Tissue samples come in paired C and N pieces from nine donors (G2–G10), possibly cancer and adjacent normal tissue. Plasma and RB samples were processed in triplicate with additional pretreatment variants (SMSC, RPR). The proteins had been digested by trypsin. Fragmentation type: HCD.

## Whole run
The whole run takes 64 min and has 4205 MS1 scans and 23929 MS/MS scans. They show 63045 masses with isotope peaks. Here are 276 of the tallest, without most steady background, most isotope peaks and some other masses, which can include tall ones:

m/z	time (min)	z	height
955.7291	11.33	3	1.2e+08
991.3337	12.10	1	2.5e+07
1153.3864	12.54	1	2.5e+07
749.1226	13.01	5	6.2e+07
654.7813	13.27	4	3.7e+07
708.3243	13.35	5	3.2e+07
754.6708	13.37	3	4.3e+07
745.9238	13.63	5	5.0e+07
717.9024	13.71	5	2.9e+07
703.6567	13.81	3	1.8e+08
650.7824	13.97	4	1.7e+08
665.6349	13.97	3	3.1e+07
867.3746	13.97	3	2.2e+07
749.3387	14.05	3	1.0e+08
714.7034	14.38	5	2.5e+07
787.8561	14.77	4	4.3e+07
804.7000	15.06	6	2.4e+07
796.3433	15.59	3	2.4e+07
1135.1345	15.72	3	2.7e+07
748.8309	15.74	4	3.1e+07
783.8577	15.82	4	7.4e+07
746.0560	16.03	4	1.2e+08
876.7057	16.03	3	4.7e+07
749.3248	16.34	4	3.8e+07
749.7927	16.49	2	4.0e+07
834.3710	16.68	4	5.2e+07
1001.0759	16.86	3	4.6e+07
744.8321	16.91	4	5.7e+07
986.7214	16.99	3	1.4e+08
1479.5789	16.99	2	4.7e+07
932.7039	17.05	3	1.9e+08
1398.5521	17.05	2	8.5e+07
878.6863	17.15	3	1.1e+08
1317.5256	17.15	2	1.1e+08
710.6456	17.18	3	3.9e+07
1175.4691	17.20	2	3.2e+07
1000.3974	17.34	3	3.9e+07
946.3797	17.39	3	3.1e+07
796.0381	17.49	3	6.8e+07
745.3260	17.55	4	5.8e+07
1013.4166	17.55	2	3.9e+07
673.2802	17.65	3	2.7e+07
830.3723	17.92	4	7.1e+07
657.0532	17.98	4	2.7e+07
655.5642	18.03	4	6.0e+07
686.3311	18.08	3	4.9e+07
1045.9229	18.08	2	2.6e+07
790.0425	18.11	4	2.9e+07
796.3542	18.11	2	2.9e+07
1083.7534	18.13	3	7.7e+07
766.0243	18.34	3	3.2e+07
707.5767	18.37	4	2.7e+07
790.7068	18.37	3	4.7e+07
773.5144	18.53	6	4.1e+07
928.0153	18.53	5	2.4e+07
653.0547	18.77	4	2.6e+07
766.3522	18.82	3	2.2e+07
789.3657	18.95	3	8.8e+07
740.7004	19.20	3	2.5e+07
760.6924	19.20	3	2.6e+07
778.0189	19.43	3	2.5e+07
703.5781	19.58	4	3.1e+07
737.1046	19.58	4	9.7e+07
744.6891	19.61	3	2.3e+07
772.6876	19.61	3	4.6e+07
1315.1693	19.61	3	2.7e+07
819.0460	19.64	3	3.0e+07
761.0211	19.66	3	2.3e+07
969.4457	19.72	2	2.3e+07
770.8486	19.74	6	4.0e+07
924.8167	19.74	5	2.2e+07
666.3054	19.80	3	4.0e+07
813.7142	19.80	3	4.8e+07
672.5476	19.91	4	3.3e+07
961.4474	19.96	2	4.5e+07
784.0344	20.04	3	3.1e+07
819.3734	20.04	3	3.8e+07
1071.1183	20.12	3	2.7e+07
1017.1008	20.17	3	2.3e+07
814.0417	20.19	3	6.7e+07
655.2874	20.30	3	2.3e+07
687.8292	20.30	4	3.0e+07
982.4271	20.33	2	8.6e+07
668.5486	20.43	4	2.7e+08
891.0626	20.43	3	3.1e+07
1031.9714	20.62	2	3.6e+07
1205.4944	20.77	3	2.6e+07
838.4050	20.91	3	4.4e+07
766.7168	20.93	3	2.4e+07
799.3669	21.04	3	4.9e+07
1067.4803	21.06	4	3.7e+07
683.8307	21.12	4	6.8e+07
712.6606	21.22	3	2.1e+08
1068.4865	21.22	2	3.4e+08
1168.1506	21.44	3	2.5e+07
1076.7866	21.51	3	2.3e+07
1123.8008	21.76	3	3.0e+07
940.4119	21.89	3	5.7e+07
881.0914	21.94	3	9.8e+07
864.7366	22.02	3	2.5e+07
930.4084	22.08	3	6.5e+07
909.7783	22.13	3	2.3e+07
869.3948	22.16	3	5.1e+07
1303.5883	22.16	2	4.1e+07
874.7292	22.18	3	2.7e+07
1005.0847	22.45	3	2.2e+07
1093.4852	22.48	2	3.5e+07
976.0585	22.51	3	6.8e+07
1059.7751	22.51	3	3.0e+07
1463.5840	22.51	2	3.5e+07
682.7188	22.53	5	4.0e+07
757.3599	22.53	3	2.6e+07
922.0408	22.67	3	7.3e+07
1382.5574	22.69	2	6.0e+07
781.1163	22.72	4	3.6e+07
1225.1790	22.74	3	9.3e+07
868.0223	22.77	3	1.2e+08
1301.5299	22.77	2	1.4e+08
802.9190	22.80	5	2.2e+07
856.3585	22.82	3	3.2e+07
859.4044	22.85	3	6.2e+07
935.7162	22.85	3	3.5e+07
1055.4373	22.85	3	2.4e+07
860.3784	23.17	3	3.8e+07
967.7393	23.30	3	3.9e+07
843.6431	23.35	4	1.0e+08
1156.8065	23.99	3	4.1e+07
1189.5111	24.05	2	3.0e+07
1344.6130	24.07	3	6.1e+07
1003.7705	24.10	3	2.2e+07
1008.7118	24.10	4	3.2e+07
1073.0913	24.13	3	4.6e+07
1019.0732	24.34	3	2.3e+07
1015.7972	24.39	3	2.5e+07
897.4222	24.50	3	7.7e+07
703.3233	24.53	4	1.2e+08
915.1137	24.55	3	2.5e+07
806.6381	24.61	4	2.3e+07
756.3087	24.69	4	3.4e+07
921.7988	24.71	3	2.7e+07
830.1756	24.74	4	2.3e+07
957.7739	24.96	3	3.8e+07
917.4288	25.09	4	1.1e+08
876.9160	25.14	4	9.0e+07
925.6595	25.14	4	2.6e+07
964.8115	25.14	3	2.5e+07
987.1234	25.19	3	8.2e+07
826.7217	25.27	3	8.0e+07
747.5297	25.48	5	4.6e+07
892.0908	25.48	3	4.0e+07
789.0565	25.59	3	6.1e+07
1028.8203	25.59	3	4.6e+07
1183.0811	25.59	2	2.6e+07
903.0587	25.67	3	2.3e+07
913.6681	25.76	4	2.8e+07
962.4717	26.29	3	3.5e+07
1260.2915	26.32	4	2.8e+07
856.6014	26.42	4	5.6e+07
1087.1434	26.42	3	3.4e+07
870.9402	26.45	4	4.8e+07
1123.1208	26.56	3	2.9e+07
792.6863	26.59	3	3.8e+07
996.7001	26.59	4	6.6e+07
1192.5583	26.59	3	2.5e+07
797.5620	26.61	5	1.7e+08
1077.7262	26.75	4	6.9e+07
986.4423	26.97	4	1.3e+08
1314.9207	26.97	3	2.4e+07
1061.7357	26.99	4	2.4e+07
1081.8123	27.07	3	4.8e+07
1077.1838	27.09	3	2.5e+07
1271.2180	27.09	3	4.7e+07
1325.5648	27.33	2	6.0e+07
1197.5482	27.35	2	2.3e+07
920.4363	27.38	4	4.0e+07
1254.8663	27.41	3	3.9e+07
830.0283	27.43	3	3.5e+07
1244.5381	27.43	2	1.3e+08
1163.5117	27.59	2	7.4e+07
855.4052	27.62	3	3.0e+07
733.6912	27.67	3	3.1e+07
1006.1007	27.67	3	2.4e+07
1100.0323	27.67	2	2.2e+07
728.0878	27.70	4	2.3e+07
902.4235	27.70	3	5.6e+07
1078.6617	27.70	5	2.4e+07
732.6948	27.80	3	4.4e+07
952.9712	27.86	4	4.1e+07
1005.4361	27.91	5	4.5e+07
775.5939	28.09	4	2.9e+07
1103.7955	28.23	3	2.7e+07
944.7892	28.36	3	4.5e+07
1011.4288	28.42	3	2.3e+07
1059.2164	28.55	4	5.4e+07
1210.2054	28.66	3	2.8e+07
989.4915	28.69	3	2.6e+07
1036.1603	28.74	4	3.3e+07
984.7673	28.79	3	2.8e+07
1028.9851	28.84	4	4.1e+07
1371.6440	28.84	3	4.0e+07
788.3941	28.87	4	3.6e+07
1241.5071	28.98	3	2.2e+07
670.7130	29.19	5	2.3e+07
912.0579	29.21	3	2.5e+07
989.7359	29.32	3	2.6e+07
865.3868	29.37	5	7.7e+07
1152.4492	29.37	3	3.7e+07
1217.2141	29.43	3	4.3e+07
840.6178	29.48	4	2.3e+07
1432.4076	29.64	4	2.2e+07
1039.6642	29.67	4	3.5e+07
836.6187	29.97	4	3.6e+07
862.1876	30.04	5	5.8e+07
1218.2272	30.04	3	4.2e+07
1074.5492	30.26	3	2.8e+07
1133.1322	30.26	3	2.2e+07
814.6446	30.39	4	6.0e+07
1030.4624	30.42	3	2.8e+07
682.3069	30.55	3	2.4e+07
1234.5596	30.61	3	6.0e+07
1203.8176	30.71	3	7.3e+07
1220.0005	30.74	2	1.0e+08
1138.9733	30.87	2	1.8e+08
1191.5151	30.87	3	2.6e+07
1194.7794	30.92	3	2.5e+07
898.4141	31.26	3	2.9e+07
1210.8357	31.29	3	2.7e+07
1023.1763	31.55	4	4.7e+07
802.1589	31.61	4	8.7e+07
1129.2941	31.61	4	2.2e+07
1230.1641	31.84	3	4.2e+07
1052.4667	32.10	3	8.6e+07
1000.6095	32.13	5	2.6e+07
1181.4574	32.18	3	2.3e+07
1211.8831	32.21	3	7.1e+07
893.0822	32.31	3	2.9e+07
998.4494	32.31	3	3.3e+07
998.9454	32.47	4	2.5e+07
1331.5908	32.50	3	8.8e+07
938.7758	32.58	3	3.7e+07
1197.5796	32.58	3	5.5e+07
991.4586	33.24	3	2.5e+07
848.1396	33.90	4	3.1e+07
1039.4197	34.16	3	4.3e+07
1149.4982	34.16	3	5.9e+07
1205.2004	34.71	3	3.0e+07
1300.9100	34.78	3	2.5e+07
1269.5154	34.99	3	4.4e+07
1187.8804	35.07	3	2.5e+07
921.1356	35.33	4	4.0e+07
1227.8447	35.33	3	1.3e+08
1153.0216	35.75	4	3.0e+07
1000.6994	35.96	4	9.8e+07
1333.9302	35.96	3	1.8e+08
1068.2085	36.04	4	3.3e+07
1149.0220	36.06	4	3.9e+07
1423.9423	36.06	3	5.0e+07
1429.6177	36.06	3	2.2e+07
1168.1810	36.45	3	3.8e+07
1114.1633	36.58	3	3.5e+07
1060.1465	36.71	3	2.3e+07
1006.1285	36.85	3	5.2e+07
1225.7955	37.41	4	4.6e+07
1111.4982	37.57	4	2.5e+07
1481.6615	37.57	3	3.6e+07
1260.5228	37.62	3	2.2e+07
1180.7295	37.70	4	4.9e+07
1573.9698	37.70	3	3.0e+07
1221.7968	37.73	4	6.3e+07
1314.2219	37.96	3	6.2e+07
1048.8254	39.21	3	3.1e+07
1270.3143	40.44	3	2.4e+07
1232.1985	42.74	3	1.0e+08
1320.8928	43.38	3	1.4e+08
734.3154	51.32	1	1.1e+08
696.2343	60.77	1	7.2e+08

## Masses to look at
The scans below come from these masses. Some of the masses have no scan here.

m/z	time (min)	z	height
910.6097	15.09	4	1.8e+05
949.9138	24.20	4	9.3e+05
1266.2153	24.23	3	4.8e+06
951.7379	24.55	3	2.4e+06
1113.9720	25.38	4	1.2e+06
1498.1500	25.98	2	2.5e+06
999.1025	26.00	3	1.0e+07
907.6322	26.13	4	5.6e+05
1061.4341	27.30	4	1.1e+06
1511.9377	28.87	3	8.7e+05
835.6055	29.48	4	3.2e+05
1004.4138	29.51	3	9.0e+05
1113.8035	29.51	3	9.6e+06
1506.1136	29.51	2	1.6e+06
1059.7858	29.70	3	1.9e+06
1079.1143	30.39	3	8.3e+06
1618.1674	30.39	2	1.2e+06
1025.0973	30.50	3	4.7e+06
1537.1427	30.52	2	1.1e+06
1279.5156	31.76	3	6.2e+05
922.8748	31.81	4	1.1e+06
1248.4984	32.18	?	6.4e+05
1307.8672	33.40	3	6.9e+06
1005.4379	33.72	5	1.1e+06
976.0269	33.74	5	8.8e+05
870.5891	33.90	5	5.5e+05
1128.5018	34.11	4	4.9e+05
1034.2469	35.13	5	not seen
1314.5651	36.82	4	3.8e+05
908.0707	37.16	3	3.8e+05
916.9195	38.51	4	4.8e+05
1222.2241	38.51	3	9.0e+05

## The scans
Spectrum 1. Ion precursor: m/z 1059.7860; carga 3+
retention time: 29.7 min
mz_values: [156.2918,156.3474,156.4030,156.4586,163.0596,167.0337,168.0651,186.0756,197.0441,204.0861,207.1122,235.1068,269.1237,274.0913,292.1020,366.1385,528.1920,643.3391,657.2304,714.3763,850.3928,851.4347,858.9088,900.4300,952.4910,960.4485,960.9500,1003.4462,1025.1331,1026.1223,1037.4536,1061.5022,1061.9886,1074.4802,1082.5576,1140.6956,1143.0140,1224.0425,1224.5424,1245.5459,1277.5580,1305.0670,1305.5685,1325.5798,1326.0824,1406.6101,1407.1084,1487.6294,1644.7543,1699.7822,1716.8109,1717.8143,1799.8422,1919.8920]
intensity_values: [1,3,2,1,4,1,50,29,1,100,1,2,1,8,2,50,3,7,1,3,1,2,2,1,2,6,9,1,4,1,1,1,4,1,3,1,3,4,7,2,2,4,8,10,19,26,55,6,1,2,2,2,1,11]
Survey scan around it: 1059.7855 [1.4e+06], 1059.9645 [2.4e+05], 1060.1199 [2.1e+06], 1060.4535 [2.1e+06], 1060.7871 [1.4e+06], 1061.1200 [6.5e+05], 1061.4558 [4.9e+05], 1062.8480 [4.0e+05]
Best match: SFMVNWTHAPGNVEK carrying about 1461 Da of N-glycan of unsettled composition (90%)
Peak annotations: 643.3391: y6 | 714.3763: y7 | 851.4347: y8 | 952.4910: y9 | 235.1068: b2 | 1003.4462: b8 | 1074.4802: b9 | 1325.5798: b12-NH3 | 207.1122: a2 | 168.0651: HexNAc-2H2O | 186.0756: HexNAc-H2O | 204.0861: HexNAc | 366.1385: HexHexNAc | 528.1920: Hex2HexNAc | 858.9088: Y0^2 | 960.4485: Y1^2 | 1061.9886: Y2^2 | 1143.0140: Y3^2 | 1224.0425: Y4^2 | 1305.0670: Y5^2 | 1716.8109: Y0 | 1919.8920: Y1 | 269.1237: internal PGN | 960.9500: Y1^2+i | 1224.5424: Y4^2+i | 1305.5685: Y5^2+i | 1717.8143: Y0+i

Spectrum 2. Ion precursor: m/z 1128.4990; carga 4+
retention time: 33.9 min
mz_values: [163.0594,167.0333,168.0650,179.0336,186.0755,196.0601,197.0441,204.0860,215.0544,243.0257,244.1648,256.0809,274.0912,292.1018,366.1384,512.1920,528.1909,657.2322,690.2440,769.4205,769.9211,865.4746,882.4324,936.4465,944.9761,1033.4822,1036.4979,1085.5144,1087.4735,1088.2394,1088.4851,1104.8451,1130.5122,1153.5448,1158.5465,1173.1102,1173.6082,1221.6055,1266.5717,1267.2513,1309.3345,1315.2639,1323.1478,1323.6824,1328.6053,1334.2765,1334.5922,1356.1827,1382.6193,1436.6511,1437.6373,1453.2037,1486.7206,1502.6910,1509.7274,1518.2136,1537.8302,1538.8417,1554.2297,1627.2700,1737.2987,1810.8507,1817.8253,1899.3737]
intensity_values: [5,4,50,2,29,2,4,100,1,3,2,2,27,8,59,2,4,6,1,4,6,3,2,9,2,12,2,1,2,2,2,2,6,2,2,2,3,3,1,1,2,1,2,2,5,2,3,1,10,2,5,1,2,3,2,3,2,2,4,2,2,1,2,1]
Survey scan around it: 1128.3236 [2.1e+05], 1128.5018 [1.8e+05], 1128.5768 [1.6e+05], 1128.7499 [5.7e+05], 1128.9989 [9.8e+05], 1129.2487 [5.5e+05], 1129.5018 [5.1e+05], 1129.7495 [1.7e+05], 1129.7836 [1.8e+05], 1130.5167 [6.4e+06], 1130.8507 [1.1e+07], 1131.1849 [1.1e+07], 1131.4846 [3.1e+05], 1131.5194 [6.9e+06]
Best match: no confident match

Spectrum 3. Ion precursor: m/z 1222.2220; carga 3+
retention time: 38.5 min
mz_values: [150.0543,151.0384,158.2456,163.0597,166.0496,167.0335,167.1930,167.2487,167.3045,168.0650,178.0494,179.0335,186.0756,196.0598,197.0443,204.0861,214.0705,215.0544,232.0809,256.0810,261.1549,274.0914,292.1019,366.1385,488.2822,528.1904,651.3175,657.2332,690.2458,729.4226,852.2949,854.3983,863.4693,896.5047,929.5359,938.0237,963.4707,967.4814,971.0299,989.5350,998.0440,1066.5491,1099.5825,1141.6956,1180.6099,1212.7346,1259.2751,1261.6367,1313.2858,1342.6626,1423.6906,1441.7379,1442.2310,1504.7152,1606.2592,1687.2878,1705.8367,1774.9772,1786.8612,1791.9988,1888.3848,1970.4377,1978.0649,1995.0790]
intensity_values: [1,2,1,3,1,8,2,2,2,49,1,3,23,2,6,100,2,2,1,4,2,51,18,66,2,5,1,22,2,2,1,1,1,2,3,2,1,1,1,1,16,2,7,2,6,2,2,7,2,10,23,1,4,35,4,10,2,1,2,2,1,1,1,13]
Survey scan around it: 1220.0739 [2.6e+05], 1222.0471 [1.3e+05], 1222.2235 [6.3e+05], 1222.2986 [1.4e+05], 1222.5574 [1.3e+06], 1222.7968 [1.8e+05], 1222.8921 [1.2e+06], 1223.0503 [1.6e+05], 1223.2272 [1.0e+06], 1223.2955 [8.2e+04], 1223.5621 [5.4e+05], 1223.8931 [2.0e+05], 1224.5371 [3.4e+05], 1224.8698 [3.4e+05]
Best match: IN[+1872.6505]NTHALVSLLQNLNK (90%)
Peak annotations: 261.1549: y2 | 488.2822: y4 | 729.4226: y6 | 929.5359: y8 | 1141.6956: y10 | 1212.7346: y11 | 651.3175: b6 | 863.4693: b8 | 168.0650: HexNAc-2H2O | 186.0756: HexNAc-H2O | 204.0861: HexNAc | 274.0914: NeuAc-H2O | 292.1019: NeuAc | 366.1385: HexHexNAc | 528.1904: Hex2HexNAc | 657.2332: HexHexNAcNeuAc | 896.5047: Y0^2 | 998.0440: Y1^2 | 1099.5825: Y2^2 | 1180.6099: Y3^2 | 1261.6367: Y4^2 | 1342.6626: Y5^2 | 1791.9988: Y0 | 1995.0790: Y1

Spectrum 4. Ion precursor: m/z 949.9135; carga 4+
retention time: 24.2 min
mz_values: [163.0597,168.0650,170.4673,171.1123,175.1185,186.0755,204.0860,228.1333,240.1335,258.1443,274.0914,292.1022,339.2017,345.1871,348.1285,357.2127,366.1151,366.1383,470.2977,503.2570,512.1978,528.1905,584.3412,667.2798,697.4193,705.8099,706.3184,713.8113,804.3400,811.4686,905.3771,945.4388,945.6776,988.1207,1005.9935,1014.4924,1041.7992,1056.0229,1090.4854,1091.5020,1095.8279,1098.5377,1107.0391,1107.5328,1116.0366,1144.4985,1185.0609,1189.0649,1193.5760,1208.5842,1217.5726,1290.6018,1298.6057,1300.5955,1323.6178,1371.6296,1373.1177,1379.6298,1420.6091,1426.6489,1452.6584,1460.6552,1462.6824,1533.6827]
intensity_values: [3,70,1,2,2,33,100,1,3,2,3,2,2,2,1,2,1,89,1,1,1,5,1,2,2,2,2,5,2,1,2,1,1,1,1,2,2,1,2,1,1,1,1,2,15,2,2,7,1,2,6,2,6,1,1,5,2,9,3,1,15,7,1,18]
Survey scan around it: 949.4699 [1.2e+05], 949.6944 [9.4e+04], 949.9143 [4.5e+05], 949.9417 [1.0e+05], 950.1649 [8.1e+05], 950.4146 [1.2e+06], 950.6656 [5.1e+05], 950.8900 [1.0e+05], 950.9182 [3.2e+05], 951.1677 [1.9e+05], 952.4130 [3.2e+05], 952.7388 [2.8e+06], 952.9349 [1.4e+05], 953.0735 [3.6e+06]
Best match: VASVININPNTTHSTGSC[+57.0215]R with an N-glycan of about 1769 Da, composition not settled (90%)
Peak annotations: 175.1185: y1 | 667.2798: y6 | 804.3400: y7 | 905.3771: y8 | 171.1123: b2 | 258.1443: b3 | 357.2127: b4 | 470.2977: b5 | 584.3412: b6 | 697.4193: b7 | 811.4686: b8 | 1426.6489: y13-H2O | 240.1335: b3-H2O | 339.2017: b4-H2O | 168.0650: HexNAc-2H2O | 186.0755: HexNAc-H2O | 204.0860: HexNAc | 366.1383: HexHexNAc | 512.1978: HexHexNAcFuc | 528.1905: Hex2HexNAc | 1014.4924: Y0^2 | 1116.0366: Y1^2 | 1189.0649: Y1+Fuc^2 | 1217.5726: Y2^2 | 1290.6018: Y2+Fuc^2 | 1298.6057: Y3^2 | 1379.6298: Y4^2 | 1460.6552: Y5^2 | 228.1333: internal IN

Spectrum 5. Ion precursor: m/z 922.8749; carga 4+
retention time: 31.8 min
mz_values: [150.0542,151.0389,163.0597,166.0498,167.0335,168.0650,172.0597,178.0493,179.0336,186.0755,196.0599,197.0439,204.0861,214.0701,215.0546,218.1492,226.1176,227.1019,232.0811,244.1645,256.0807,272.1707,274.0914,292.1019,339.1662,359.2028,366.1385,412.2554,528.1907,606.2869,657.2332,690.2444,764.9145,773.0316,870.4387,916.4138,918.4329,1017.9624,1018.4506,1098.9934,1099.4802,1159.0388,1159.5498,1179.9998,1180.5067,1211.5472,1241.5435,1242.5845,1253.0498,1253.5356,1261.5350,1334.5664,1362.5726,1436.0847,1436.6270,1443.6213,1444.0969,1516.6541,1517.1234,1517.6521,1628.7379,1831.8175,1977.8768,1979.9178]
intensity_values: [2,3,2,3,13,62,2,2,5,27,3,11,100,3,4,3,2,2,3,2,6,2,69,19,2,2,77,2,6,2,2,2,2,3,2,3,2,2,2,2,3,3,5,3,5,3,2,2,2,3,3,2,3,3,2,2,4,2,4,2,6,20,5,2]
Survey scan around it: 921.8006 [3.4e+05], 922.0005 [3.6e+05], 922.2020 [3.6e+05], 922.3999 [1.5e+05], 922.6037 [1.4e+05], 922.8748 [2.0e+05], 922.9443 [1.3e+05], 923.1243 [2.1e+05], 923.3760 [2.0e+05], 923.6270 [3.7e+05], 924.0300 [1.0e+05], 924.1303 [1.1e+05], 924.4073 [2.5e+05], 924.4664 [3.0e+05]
Best match: no peptide assigned

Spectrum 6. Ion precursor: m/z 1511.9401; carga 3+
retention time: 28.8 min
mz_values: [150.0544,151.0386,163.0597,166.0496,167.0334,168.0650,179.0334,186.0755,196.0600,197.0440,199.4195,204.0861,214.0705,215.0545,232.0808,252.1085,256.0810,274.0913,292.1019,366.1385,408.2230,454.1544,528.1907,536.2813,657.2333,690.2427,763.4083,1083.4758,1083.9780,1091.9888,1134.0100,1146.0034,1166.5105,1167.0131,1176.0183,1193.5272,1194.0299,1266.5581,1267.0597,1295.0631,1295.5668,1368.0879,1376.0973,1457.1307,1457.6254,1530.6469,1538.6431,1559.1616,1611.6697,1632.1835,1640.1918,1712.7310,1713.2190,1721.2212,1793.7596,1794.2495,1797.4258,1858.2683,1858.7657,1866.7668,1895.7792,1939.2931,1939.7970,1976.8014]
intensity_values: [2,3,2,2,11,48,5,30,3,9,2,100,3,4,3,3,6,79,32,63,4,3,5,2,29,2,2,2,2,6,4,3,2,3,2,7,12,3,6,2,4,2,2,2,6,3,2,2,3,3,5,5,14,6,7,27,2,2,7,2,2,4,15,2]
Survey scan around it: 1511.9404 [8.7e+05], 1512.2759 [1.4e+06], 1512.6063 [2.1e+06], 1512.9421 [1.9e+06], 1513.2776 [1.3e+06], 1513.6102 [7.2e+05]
Best match: N[+2350.8304]HTC[+57.0215]NLQQTC[+57.0215]YNLQGGFK (90%)
Peak annotations: 408.2230: y4 | 536.2813: y5 | 763.4083: y7 | 252.1085: b2 | 168.0650: HexNAc-2H2O | 186.0755: HexNAc-H2O | 204.0861: HexNAc | 274.0913: NeuAc-H2O | 292.1019: NeuAc | 366.1385: HexHexNAc | 528.1907: Hex2HexNAc | 657.2333: HexHexNAcNeuAc | 1091.9888: Y0^2 | 1193.5272: Y1^2 | 1266.5581: Y1+Fuc^2 | 1295.0631: Y2^2 | 1368.0879: Y2+Fuc^2 | 1376.0973: Y3^2 | 1457.1307: Y4^2 | 1194.0299: Y1^2+i | 1267.0597: Y1+Fuc^2+i | 1295.5668: Y2^2+i | 1457.6254: Y4^2+i

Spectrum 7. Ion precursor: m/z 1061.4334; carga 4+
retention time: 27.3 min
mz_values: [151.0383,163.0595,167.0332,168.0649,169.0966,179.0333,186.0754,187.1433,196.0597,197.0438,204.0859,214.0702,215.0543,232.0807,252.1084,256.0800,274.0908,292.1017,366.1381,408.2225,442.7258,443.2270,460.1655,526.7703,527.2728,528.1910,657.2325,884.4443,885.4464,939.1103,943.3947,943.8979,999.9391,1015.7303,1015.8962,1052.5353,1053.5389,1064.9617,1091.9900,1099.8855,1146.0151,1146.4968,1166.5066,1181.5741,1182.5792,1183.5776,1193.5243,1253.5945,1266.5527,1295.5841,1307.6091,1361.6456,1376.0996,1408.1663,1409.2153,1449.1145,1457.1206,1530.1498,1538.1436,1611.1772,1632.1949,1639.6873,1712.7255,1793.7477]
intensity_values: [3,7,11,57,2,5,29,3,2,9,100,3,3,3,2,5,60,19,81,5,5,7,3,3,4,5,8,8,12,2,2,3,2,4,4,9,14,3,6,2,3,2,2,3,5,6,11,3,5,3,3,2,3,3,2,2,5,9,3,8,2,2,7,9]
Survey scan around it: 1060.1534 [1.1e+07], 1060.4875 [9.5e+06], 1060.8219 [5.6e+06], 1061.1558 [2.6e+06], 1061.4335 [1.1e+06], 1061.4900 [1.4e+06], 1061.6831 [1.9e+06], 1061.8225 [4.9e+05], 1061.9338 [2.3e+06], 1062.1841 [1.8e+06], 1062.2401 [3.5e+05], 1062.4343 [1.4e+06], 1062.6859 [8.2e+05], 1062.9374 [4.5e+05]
Best match: not identified

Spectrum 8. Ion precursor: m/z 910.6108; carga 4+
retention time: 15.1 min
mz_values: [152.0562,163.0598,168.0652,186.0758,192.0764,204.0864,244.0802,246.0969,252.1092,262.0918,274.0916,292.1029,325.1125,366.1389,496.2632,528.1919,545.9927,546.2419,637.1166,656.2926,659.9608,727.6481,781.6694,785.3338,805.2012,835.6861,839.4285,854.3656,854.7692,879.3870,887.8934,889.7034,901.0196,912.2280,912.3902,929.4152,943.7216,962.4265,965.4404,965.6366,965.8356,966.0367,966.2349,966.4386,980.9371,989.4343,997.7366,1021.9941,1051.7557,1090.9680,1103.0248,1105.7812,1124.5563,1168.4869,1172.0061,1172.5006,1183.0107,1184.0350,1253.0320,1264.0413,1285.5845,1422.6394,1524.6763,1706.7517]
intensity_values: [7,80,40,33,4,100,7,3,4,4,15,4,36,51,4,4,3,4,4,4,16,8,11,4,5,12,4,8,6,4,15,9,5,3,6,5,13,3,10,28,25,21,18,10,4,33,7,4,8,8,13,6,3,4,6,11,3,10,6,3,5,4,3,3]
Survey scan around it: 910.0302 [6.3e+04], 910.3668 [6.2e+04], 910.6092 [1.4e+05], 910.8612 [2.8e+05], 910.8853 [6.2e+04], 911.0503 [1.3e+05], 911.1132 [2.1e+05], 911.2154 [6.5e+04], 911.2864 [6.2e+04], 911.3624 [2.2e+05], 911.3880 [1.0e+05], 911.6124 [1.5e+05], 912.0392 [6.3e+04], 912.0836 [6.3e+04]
Best match: NHTHGAC[+57.0215]LVEC[+57.0215]PSHR with an N-glycan of about 1865 Da, composition not settled (90%)
Peak annotations: 496.2632: y4 | 656.2926: y5 | 785.3338: y6 | 1285.5845: y11 | 1422.6394: y12 | 252.1092: b2 | 168.0652: HexNAc-2H2O | 186.0758: HexNAc-H2O | 204.0864: HexNAc | 366.1389: HexHexNAc | 528.1919: Hex2HexNAc | 545.9927: Y2^4 | 659.9608: Y1^3 | 727.6481: Y2^3 | 781.6694: Y3^3 | 835.6861: Y4^3 | 887.8934: Y0^2 | 889.7034: Y5^3 | 989.4343: Y1^2 | 1090.9680: Y2^2 | 1172.0061: Y3^2 | 1253.0320: Y4^2 | 546.2419: Y2^4+i | 1172.5006: Y3^2+i

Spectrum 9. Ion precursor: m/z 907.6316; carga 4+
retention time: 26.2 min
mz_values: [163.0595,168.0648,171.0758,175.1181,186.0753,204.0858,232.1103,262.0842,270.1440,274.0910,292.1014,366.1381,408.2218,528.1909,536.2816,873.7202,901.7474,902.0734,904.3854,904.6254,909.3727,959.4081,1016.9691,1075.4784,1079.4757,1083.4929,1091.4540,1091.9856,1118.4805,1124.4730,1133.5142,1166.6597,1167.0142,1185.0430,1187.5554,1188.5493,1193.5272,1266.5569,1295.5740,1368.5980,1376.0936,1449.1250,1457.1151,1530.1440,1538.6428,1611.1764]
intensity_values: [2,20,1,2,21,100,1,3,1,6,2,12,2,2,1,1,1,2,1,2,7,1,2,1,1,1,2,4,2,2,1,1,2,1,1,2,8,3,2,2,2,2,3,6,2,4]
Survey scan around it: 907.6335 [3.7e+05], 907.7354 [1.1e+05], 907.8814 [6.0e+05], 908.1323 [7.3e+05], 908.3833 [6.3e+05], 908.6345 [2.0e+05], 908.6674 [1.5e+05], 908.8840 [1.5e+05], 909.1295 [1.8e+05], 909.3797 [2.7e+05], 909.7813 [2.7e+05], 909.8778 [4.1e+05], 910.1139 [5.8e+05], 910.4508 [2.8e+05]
Best match: no peptide assigned

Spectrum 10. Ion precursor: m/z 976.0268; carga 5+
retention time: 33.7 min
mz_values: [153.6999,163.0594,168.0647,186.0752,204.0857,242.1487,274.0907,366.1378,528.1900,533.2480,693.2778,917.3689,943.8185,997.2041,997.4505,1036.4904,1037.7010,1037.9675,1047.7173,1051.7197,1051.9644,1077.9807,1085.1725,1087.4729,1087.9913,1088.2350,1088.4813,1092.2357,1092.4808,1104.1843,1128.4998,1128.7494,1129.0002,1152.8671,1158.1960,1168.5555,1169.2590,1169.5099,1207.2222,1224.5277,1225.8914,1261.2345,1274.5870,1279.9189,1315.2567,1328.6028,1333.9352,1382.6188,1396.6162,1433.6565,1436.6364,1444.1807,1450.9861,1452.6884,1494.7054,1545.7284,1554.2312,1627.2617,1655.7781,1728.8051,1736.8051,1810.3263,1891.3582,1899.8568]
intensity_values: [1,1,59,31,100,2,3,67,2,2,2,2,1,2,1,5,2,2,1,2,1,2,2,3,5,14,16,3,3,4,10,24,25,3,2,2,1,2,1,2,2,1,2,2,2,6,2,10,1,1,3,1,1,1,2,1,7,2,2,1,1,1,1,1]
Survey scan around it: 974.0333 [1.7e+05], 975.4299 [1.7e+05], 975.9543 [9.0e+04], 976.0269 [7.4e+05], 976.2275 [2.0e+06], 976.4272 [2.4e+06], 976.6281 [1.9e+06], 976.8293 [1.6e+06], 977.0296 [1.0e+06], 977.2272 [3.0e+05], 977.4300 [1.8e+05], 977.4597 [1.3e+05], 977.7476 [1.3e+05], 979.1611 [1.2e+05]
Best match: IQGEEIVFHDLN[+1971.7189]LTAHGISHC[+57.0215]PTC[+57.0215]R (90%)
Peak annotations: 533.2480: y4 | 693.2778: y5 | 917.3689: y7 | 1087.4729: y9 | 1224.5277: y10 | 1396.6162: y12 | 242.1487: b2 | 1168.5555: b10 | 168.0647: HexNAc-2H2O | 186.0752: HexNAc-H2O | 204.0857: HexNAc | 366.1378: HexHexNAc | 528.1900: Hex2HexNAc | 1085.1725: Y1+Fuc^3 | 1104.1843: Y2^3 | 1152.8671: Y2+Fuc^3 | 1158.1960: Y3^3 | 1452.6884: Y0^2 | 1554.2312: Y1^2 | 1627.2617: Y1+Fuc^2 | 1655.7781: Y2^2 | 1728.8051: Y2+Fuc^2

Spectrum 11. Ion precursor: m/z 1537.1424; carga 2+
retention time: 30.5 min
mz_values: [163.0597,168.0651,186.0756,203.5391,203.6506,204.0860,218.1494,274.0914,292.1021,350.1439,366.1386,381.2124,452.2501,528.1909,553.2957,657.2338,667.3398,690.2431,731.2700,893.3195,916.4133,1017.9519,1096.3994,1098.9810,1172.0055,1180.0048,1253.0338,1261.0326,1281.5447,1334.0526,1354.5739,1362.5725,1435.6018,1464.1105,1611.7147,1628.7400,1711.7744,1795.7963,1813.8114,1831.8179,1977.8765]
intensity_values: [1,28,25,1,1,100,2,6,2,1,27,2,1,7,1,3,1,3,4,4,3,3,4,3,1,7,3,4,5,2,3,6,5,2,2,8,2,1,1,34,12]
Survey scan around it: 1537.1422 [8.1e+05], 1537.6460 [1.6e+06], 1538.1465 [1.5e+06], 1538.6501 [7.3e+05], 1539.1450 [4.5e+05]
Best match: VDLEDFENNTAYAK plus an N-glycan near 1445 Da; its composition is open (90%)
Peak annotations: 218.1494: y2 | 381.2124: y3 | 452.2501: y4 | 553.2957: y5 | 667.3398: y6 | 168.0651: HexNAc-2H2O | 186.0756: HexNAc-H2O | 204.0860: HexNAc | 366.1386: HexHexNAc | 528.1909: Hex2HexNAc | 916.4133: Y1^2 | 1017.9519: Y2^2 | 1098.9810: Y3^2 | 1180.0048: Y4^2 | 1261.0326: Y5^2 | 1628.7400: Y0 | 1831.8179: Y1 | 1977.8765: Y1+Fuc

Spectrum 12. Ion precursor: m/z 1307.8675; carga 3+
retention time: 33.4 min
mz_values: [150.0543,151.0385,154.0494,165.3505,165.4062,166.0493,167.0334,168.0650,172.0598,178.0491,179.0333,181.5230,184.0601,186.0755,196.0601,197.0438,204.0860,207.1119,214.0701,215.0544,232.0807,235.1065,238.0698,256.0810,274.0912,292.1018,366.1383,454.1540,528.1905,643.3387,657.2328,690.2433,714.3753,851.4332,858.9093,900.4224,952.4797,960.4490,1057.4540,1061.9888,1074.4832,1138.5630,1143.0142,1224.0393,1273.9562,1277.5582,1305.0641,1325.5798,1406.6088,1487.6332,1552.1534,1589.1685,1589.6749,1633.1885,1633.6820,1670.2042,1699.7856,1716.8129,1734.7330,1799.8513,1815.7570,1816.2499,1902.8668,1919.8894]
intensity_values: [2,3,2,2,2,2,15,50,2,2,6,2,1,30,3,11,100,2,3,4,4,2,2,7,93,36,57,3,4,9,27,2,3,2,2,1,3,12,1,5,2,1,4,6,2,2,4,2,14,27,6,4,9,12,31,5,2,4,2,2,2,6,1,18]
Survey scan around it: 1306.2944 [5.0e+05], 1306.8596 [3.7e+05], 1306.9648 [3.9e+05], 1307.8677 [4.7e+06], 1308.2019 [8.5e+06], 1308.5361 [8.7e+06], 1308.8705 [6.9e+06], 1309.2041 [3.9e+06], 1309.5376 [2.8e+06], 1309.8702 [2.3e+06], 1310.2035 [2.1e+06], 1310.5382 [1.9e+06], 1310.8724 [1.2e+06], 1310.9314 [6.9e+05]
Best match: SFMVN[+2204.7724]WTHAPGNVEK (90%)
Peak annotations: 643.3387: y6 | 714.3753: y7 | 851.4332: y8 | 952.4797: y9 | 1138.5630: y10 | 235.1065: b2 | 1074.4832: b9 | 1057.4540: b9-NH3 | 1325.5798: b12-NH3 | 207.1119: a2 | 168.0650: HexNAc-2H2O | 186.0755: HexNAc-H2O | 204.0860: HexNAc | 274.0912: NeuAc-H2O | 292.1018: NeuAc | 366.1383: HexHexNAc | 528.1905: Hex2HexNAc | 657.2328: HexHexNAcNeuAc | 858.9093: Y0^2 | 960.4490: Y1^2 | 1061.9888: Y2^2 | 1143.0142: Y3^2 | 1224.0393: Y4^2 | 1305.0641: Y5^2 | 1716.8129: Y0 | 1919.8894: Y1

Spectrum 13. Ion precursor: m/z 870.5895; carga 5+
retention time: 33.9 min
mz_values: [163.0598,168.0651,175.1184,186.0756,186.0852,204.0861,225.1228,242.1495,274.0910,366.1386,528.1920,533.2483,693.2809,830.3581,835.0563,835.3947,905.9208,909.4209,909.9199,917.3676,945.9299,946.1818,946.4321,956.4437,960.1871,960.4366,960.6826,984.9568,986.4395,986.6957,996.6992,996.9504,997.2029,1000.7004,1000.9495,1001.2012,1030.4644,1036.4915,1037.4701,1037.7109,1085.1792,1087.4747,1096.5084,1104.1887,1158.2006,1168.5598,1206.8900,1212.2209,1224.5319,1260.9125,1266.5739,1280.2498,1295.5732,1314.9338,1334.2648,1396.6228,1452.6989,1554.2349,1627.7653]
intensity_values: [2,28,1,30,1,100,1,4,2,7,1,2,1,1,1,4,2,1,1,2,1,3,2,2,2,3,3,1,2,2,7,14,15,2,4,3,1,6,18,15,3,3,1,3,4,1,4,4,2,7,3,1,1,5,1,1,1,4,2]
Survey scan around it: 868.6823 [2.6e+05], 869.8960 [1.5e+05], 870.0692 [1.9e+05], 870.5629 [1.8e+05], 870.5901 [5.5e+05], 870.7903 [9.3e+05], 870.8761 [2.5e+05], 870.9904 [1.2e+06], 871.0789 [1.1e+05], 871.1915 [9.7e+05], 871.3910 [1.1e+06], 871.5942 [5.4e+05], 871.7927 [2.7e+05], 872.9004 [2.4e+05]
Best match: IQGEEIVFHDLN[+1444.5339]LTAHGISHC[+57.0215]PTC[+57.0215]R (90%)
Peak annotations: 175.1184: y1 | 533.2483: y4 | 693.2809: y5 | 917.3676: y7 | 1087.4747: y9 | 1224.5319: y10 | 1295.5732: y11 | 1396.6228: y12 | 242.1495: b2 | 1168.5598: b10 | 986.4395: y17-NH3^2 | 225.1228: b2-NH3 | 168.0651: HexNAc-2H2O | 186.0756: HexNAc-H2O | 204.0861: HexNAc | 366.1386: HexHexNAc | 528.1920: Hex2HexNAc | 909.4209: Y4^4 | 1085.1792: Y1+Fuc^3 | 1104.1887: Y2^3 | 1158.2006: Y3^3 | 1212.2209: Y4^3 | 1452.6989: Y0^2 | 1554.2349: Y1^2 | 186.0852: internal QG

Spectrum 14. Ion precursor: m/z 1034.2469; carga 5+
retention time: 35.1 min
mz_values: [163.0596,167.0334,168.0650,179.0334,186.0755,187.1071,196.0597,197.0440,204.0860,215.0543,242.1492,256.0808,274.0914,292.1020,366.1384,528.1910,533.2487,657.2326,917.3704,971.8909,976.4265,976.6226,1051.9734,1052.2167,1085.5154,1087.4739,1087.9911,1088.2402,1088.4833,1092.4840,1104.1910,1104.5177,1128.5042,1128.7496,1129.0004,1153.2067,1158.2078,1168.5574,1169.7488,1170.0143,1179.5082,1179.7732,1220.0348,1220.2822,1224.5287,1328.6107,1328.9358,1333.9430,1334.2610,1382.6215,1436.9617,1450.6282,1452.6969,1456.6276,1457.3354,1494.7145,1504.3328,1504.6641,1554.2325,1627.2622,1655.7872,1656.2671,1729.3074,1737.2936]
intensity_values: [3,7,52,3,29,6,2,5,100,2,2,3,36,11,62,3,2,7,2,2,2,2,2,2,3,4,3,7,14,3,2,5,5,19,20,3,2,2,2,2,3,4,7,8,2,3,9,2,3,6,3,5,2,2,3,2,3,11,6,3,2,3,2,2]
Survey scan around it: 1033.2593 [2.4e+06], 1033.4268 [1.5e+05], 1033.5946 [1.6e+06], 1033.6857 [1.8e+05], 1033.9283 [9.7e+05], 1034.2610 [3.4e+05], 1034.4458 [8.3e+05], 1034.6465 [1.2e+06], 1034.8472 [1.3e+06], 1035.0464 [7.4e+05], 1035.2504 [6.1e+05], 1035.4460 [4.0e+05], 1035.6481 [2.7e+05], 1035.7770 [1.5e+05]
Best match: IQGEEIVFHDLN[+2262.8143]LTAHGISHC[+57.0215]PTC[+57.0215]R (90%)
Peak annotations: 533.2487: y4 | 917.3704: y7 | 1087.4739: y9 | 1224.5287: y10 | 242.1492: b2 | 1168.5574: b10 | 168.0650: HexNAc-2H2O | 186.0755: HexNAc-H2O | 204.0860: HexNAc | 274.0914: NeuAc-H2O | 292.1020: NeuAc | 366.1384: HexHexNAc | 528.1910: Hex2HexNAc | 657.2326: HexHexNAcNeuAc | 1104.1910: Y2^3 | 1158.2078: Y3^3 | 1452.6969: Y0^2 | 1554.2325: Y1^2 | 1627.2622: Y1+Fuc^2 | 1104.5177: Y2^3+i

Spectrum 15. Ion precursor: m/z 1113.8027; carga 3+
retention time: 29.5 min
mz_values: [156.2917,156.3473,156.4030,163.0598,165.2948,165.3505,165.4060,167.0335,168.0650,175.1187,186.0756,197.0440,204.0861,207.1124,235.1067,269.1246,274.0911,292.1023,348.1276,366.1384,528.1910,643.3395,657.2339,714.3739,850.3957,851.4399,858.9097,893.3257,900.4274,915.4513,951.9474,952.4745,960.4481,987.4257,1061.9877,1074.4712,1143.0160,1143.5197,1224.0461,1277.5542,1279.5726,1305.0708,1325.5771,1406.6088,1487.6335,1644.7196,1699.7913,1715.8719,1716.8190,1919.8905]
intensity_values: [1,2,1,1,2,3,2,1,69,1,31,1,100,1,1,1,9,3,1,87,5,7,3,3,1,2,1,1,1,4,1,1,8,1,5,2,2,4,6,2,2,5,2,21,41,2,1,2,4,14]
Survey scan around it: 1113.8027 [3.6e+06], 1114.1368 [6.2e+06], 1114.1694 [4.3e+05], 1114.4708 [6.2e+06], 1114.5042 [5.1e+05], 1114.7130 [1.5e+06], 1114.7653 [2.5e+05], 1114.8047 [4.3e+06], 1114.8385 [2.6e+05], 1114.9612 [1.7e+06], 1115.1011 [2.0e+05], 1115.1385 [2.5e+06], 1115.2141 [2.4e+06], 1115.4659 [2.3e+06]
Best match: SFMVNWTHAPGNVEK plus an N-glycan near 1623 Da; its composition is open (90%)
Peak annotations: 643.3395: y6 | 714.3739: y7 | 851.4399: y8 | 952.4745: y9 | 235.1067: b2 | 1074.4712: b9 | 1325.5771: b12-NH3 | 207.1124: a2 | 168.0650: HexNAc-2H2O | 186.0756: HexNAc-H2O | 204.0861: HexNAc | 366.1384: HexHexNAc | 528.1910: Hex2HexNAc | 858.9097: Y0^2 | 960.4481: Y1^2 | 1061.9877: Y2^2 | 1143.0160: Y3^2 | 1224.0461: Y4^2 | 1305.0708: Y5^2 | 1716.8190: Y0 | 1919.8905: Y1 | 269.1246: internal PGN | 1143.5197: Y3^2+i

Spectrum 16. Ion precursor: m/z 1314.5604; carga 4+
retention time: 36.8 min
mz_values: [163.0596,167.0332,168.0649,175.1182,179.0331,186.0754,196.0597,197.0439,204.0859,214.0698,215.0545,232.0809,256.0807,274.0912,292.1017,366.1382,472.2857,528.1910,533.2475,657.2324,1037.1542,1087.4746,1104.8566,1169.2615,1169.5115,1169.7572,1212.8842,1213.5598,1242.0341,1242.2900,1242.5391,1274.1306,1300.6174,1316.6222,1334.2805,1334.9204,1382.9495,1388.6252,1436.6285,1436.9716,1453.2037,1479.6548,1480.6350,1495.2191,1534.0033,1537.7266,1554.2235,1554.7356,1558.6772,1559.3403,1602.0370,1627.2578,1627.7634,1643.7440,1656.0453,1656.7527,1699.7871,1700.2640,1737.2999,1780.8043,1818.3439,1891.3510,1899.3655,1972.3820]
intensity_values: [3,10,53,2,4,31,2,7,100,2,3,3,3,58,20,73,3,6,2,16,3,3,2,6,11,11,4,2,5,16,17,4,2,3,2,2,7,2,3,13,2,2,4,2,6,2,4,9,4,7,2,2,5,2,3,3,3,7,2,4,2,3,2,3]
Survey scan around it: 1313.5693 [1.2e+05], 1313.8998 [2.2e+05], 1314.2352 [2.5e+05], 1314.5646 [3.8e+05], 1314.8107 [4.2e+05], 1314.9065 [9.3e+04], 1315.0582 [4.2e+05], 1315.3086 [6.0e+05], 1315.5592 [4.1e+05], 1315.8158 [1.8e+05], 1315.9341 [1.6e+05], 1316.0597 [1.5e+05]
Best match: no peptide assigned

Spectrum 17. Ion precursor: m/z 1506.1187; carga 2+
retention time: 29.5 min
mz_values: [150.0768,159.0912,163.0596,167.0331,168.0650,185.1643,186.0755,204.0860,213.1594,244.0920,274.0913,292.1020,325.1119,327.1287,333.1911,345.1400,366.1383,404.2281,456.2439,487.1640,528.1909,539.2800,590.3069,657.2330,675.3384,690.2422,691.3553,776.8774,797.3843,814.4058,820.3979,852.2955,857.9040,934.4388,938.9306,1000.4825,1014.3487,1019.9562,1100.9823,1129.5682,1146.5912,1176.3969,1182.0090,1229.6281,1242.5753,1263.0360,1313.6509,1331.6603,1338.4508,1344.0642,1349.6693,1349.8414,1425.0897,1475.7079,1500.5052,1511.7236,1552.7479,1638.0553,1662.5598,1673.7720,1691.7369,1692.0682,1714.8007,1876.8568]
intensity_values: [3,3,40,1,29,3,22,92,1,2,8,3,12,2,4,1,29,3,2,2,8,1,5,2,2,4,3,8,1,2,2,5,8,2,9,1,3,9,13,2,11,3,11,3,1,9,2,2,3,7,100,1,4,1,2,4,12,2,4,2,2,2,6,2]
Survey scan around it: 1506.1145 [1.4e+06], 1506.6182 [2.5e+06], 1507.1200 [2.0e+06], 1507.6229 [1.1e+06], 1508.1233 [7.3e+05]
Best match: VINETWAWK with an N-glycan of about 1865 Da, composition not settled (90%)
Peak annotations: 333.1911: y2 | 404.2281: y3 | 590.3069: y4 | 691.3553: y5 | 820.3979: y6 | 934.4388: y7 | 213.1594: b2 | 456.2439: b4 | 814.4058: b7 | 1000.4825: b8 | 539.2800: b5-H2O | 797.3843: b7-NH3 | 185.1643: a2 | 168.0650: HexNAc-2H2O | 186.0755: HexNAc-H2O | 204.0860: HexNAc | 366.1383: HexHexNAc | 528.1909: Hex2HexNAc | 675.3384: Y1^2 | 776.8774: Y2^2 | 857.9040: Y3^2 | 938.9306: Y4^2 | 1019.9562: Y5^2 | 1146.5912: Y0 | 1349.6693: Y1 | 1552.7479: Y2 | 1714.8007: Y3 | 1876.8568: Y4 | 244.0920: internal NE | 327.1287: internal NET-H2O | 345.1400: internal NET | 159.0912: Imm-W

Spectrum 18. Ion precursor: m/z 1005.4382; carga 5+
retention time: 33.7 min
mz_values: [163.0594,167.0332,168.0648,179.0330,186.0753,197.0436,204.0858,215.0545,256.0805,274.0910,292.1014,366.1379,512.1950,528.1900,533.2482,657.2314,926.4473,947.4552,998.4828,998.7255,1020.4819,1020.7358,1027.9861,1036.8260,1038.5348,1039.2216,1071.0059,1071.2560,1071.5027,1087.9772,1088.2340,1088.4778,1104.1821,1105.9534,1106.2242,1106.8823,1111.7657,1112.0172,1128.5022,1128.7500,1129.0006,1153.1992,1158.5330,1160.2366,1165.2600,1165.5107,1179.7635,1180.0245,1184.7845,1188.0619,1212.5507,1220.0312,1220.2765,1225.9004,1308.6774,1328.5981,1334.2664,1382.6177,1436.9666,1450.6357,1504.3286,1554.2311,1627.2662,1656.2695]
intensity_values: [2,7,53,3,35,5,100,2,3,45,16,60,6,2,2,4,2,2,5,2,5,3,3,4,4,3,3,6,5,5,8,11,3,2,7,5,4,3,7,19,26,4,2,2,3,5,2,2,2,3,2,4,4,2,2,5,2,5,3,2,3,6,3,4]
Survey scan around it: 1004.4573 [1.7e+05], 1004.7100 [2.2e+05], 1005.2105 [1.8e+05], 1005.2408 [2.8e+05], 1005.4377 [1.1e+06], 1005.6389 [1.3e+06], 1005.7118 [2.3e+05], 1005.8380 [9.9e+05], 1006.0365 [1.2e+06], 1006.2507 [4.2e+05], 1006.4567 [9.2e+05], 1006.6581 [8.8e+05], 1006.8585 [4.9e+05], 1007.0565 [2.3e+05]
Best match: no confident match

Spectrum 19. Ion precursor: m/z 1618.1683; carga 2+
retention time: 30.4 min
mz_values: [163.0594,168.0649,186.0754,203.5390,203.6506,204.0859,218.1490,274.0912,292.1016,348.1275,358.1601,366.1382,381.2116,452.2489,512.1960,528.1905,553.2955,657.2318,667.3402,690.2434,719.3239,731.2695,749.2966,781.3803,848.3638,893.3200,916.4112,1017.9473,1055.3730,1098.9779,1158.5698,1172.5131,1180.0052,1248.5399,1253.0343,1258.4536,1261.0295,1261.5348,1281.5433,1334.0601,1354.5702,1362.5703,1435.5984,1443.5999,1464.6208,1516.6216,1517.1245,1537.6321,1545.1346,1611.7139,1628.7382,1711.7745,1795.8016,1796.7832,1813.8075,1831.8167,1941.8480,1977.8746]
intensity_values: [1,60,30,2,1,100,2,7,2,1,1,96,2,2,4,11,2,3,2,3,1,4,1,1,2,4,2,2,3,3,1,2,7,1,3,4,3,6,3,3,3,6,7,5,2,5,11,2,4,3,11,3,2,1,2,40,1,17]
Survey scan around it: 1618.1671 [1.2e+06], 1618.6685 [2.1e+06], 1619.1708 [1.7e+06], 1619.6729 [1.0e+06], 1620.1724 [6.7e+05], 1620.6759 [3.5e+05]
Best match: VDLEDFENNTAYAK carrying about 1607 Da of N-glycan of unsettled composition (90%)
Peak annotations: 218.1490: y2 | 381.2116: y3 | 452.2489: y4 | 553.2955: y5 | 667.3402: y6 | 781.3803: y7 | 1172.5131: y10 | 719.3239: b6 | 848.3638: b7 | 1248.5399: b11 | 1464.6208: b13-H2O | 168.0649: HexNAc-2H2O | 186.0754: HexNAc-H2O | 204.0859: HexNAc | 366.1382: HexHexNAc | 512.1960: HexHexNAcFuc | 528.1905: Hex2HexNAc | 916.4112: Y1^2 | 1017.9473: Y2^2 | 1098.9779: Y3^2 | 1180.0052: Y4^2 | 1261.0295: Y5^2 | 1628.7382: Y0 | 1831.8167: Y1 | 1977.8746: Y1+Fuc | 358.1601: internal DLE | 1261.5348: Y5^2+i

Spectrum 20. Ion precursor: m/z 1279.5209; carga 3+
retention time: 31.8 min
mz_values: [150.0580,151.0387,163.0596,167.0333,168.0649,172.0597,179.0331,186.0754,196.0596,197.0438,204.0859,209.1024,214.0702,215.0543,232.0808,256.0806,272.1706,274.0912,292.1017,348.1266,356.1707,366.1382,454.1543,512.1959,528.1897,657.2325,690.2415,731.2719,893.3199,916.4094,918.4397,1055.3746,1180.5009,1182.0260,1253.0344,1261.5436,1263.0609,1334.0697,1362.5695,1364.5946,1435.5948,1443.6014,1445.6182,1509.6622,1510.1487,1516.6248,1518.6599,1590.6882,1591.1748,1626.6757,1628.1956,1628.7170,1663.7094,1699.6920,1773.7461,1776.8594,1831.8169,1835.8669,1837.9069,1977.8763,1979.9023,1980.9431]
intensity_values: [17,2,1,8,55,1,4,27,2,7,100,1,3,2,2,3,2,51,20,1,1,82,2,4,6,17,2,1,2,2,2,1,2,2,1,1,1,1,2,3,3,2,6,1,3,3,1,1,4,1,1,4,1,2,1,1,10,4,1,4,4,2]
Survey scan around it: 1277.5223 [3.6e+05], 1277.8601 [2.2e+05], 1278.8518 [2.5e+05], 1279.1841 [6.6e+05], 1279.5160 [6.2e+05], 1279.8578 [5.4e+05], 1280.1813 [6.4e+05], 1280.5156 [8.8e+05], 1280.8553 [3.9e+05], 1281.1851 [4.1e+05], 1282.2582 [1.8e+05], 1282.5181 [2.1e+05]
Best match: no peptide assigned

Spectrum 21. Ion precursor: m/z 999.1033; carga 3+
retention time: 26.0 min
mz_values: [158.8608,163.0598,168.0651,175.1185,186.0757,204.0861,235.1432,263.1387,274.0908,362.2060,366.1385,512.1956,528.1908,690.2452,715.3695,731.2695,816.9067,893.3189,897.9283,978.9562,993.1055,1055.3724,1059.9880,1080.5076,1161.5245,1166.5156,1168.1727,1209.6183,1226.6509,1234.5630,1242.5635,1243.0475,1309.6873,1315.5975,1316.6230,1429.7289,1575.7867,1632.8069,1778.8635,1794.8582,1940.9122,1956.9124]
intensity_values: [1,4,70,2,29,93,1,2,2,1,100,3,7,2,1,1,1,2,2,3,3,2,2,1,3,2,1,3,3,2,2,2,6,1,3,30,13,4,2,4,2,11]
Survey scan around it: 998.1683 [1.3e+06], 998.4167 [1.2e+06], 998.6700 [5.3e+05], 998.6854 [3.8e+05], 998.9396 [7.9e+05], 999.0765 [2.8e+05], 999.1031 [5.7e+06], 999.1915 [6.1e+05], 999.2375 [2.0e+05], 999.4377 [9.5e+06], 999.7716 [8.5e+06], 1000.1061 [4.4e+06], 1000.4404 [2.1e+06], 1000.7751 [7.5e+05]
Best match: VYVYALN[+1768.6395]QTR (90%)
Peak annotations: 175.1185: y1 | 263.1387: b2 | 362.2060: b3 | 235.1432: a2 | 168.0651: HexNAc-2H2O | 186.0757: HexNAc-H2O | 204.0861: HexNAc | 366.1385: HexHexNAc | 512.1956: HexHexNAcFuc | 528.1908: Hex2HexNAc | 715.3695: Y1^2 | 816.9067: Y2^2 | 897.9283: Y3^2 | 978.9562: Y4^2 | 1059.9880: Y5^2 | 1226.6509: Y0 | 1429.7289: Y1 | 1575.7867: Y1+Fuc | 1632.8069: Y2 | 1778.8635: Y2+Fuc | 1794.8582: Y3 | 1956.9124: Y4

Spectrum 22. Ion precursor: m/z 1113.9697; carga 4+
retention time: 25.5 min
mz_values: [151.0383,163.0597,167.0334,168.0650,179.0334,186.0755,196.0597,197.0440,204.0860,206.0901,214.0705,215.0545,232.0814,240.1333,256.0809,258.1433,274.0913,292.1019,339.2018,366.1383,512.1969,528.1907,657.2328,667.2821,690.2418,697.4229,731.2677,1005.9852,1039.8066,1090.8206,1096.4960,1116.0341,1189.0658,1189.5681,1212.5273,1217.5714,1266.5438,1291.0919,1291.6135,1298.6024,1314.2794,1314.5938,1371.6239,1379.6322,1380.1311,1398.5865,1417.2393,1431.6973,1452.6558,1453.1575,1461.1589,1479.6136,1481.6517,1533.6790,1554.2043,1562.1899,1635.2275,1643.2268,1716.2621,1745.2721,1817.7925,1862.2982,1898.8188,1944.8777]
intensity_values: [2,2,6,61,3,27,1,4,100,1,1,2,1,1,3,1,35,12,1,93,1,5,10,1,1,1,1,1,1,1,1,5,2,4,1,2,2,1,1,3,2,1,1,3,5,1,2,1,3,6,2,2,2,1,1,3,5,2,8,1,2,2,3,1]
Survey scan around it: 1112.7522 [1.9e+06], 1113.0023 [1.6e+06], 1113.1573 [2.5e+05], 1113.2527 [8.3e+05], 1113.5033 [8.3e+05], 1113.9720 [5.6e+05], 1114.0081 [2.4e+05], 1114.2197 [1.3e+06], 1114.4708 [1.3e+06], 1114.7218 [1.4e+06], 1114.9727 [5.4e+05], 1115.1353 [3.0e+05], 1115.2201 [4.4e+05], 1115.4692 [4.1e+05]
Best match: no reliable match

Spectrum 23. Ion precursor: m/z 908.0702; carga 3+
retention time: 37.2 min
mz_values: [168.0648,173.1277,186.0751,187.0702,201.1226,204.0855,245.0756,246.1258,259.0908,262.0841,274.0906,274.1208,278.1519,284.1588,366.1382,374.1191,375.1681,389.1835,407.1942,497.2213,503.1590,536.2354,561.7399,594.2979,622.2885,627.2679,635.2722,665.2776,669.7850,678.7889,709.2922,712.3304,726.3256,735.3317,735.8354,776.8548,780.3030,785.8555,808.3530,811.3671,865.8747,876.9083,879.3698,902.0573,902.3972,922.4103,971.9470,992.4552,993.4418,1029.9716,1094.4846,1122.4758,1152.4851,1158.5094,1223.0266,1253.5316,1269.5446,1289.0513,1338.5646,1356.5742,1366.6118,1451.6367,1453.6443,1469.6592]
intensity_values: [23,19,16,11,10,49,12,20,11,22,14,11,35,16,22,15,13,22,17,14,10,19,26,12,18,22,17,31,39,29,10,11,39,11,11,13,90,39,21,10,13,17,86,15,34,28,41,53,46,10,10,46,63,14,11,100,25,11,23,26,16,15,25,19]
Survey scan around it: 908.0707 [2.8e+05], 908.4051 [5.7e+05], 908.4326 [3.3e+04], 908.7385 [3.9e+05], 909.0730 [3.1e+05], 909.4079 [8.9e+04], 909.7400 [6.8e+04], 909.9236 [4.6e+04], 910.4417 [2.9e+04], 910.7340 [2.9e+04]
Best match: ADVQAHGEGQEFSITC[+57.0215]LVDEEEMK (99%)
Peak annotations: 278.1519: y2 | 407.1942: y3 | 536.2354: y4 | 665.2776: y5 | 780.3030: y6 | 879.3698: y7 | 992.4552: y8 | 1152.4851: y9 | 1253.5316: y10 | 627.2679: y10^2 | 1366.6118: y11 | 1453.6443: y12 | 187.0702: b2 | 622.2885: b6 | 808.3530: b8 | 993.4418: b10 | 497.2213: b10^2 | 1122.4758: b11 | 561.7399: b11^2 | 1269.5446: b12 | 635.2722: b12^2 | 1356.5742: b13 | 678.7889: b13^2 | 1469.6592: b14 | 735.3317: b14^2 | 785.8555: b15^2 | 865.8747: b16^2 | 922.4103: b17^2 | 971.9470: b18^2 | 1158.5094: b21^2 | 1223.0266: b22^2 | 389.1835: y3-H2O | 1338.5646: b13-H2O | 669.7850: b13-H2O^2 | 1451.6367: b14-H2O | 726.3256: b14-H2O^2 | 776.8548: b15-H2O^2 | 594.2979: a6 | 1094.4846: a11 | 902.0573: p-H2O^3 | 902.3972: p-NH3^3 | 173.1277: internal SI-CO | 201.1226: internal SI | 245.0756: internal DE | 246.1258: internal C[+57.0215]L-CO | 259.0908: internal EE | 262.0841: internal TC[+57.0215] | 274.1208: internal C[+57.0215]L | 374.1191: internal DEE | 375.1681: internal ITC[+57.0215] | 503.1590: internal DEEE | 735.8354: b14^2+i

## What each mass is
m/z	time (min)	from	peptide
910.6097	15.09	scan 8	NHTHGAC[+57.0215]LVEC[+57.0215]PSHR, glycosylated (about 1865 Da of glycan, composition uncertain)
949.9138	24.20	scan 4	VASVININPNTTHSTGSC[+57.0215]R plus an N-glycan near 1769 Da; its composition is open
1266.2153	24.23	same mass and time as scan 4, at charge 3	VASVININPNTTHSTGSC[+57.0215]R with an N-glycan of about 1769 Da, composition not settled
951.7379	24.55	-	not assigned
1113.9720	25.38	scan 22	not assigned
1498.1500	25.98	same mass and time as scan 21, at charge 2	VYVYALN[+1768.6395]QTR
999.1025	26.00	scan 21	VYVYALN[+1768.6395]QTR
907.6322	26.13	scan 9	not assigned
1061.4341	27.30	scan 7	not assigned
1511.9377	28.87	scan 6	N[+2350.8304]HTC[+57.0215]NLQQTC[+57.0215]YNLQGGFK
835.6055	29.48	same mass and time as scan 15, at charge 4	SFMVNWTHAPGNVEK, glycosylated (about 1623 Da of glycan, composition uncertain)
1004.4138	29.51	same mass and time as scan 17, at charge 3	VINETWAWK, glycosylated (about 1865 Da of glycan, composition uncertain)
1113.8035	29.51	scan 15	SFMVNWTHAPGNVEK, glycosylated (about 1623 Da of glycan, composition uncertain)
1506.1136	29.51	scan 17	VINETWAWK plus an N-glycan near 1865 Da; its composition is open
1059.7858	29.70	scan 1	SFMVNWTHAPGNVEK plus an N-glycan near 1461 Da; its composition is open
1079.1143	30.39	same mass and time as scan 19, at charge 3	VDLEDFENNTAYAK carrying about 1607 Da of N-glycan of unsettled composition
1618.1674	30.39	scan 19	VDLEDFENNTAYAK with an N-glycan of about 1607 Da, composition not settled
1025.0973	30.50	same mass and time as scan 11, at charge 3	VDLEDFENNTAYAK plus an N-glycan near 1445 Da; its composition is open
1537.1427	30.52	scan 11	VDLEDFENNTAYAK carrying about 1445 Da of N-glycan of unsettled composition
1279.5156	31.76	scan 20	not assigned
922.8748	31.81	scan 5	not assigned
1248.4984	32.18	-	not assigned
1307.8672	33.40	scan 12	SFMVN[+2204.7724]WTHAPGNVEK
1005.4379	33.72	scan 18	not assigned
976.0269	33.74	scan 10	IQGEEIVFHDLN[+1971.7189]LTAHGISHC[+57.0215]PTC[+57.0215]R
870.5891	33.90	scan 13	IQGEEIVFHDLN[+1444.5339]LTAHGISHC[+57.0215]PTC[+57.0215]R
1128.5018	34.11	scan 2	not assigned
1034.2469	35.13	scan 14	IQGEEIVFHDLN[+2262.8143]LTAHGISHC[+57.0215]PTC[+57.0215]R
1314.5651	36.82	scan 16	not assigned
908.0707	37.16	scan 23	ADVQAHGEGQEFSITC[+57.0215]LVDEEEMK
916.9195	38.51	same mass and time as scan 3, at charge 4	IN[+1872.6505]NTHALVSLLQNLNK
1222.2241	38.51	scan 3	IN[+1872.6505]NTHALVSLLQNLNK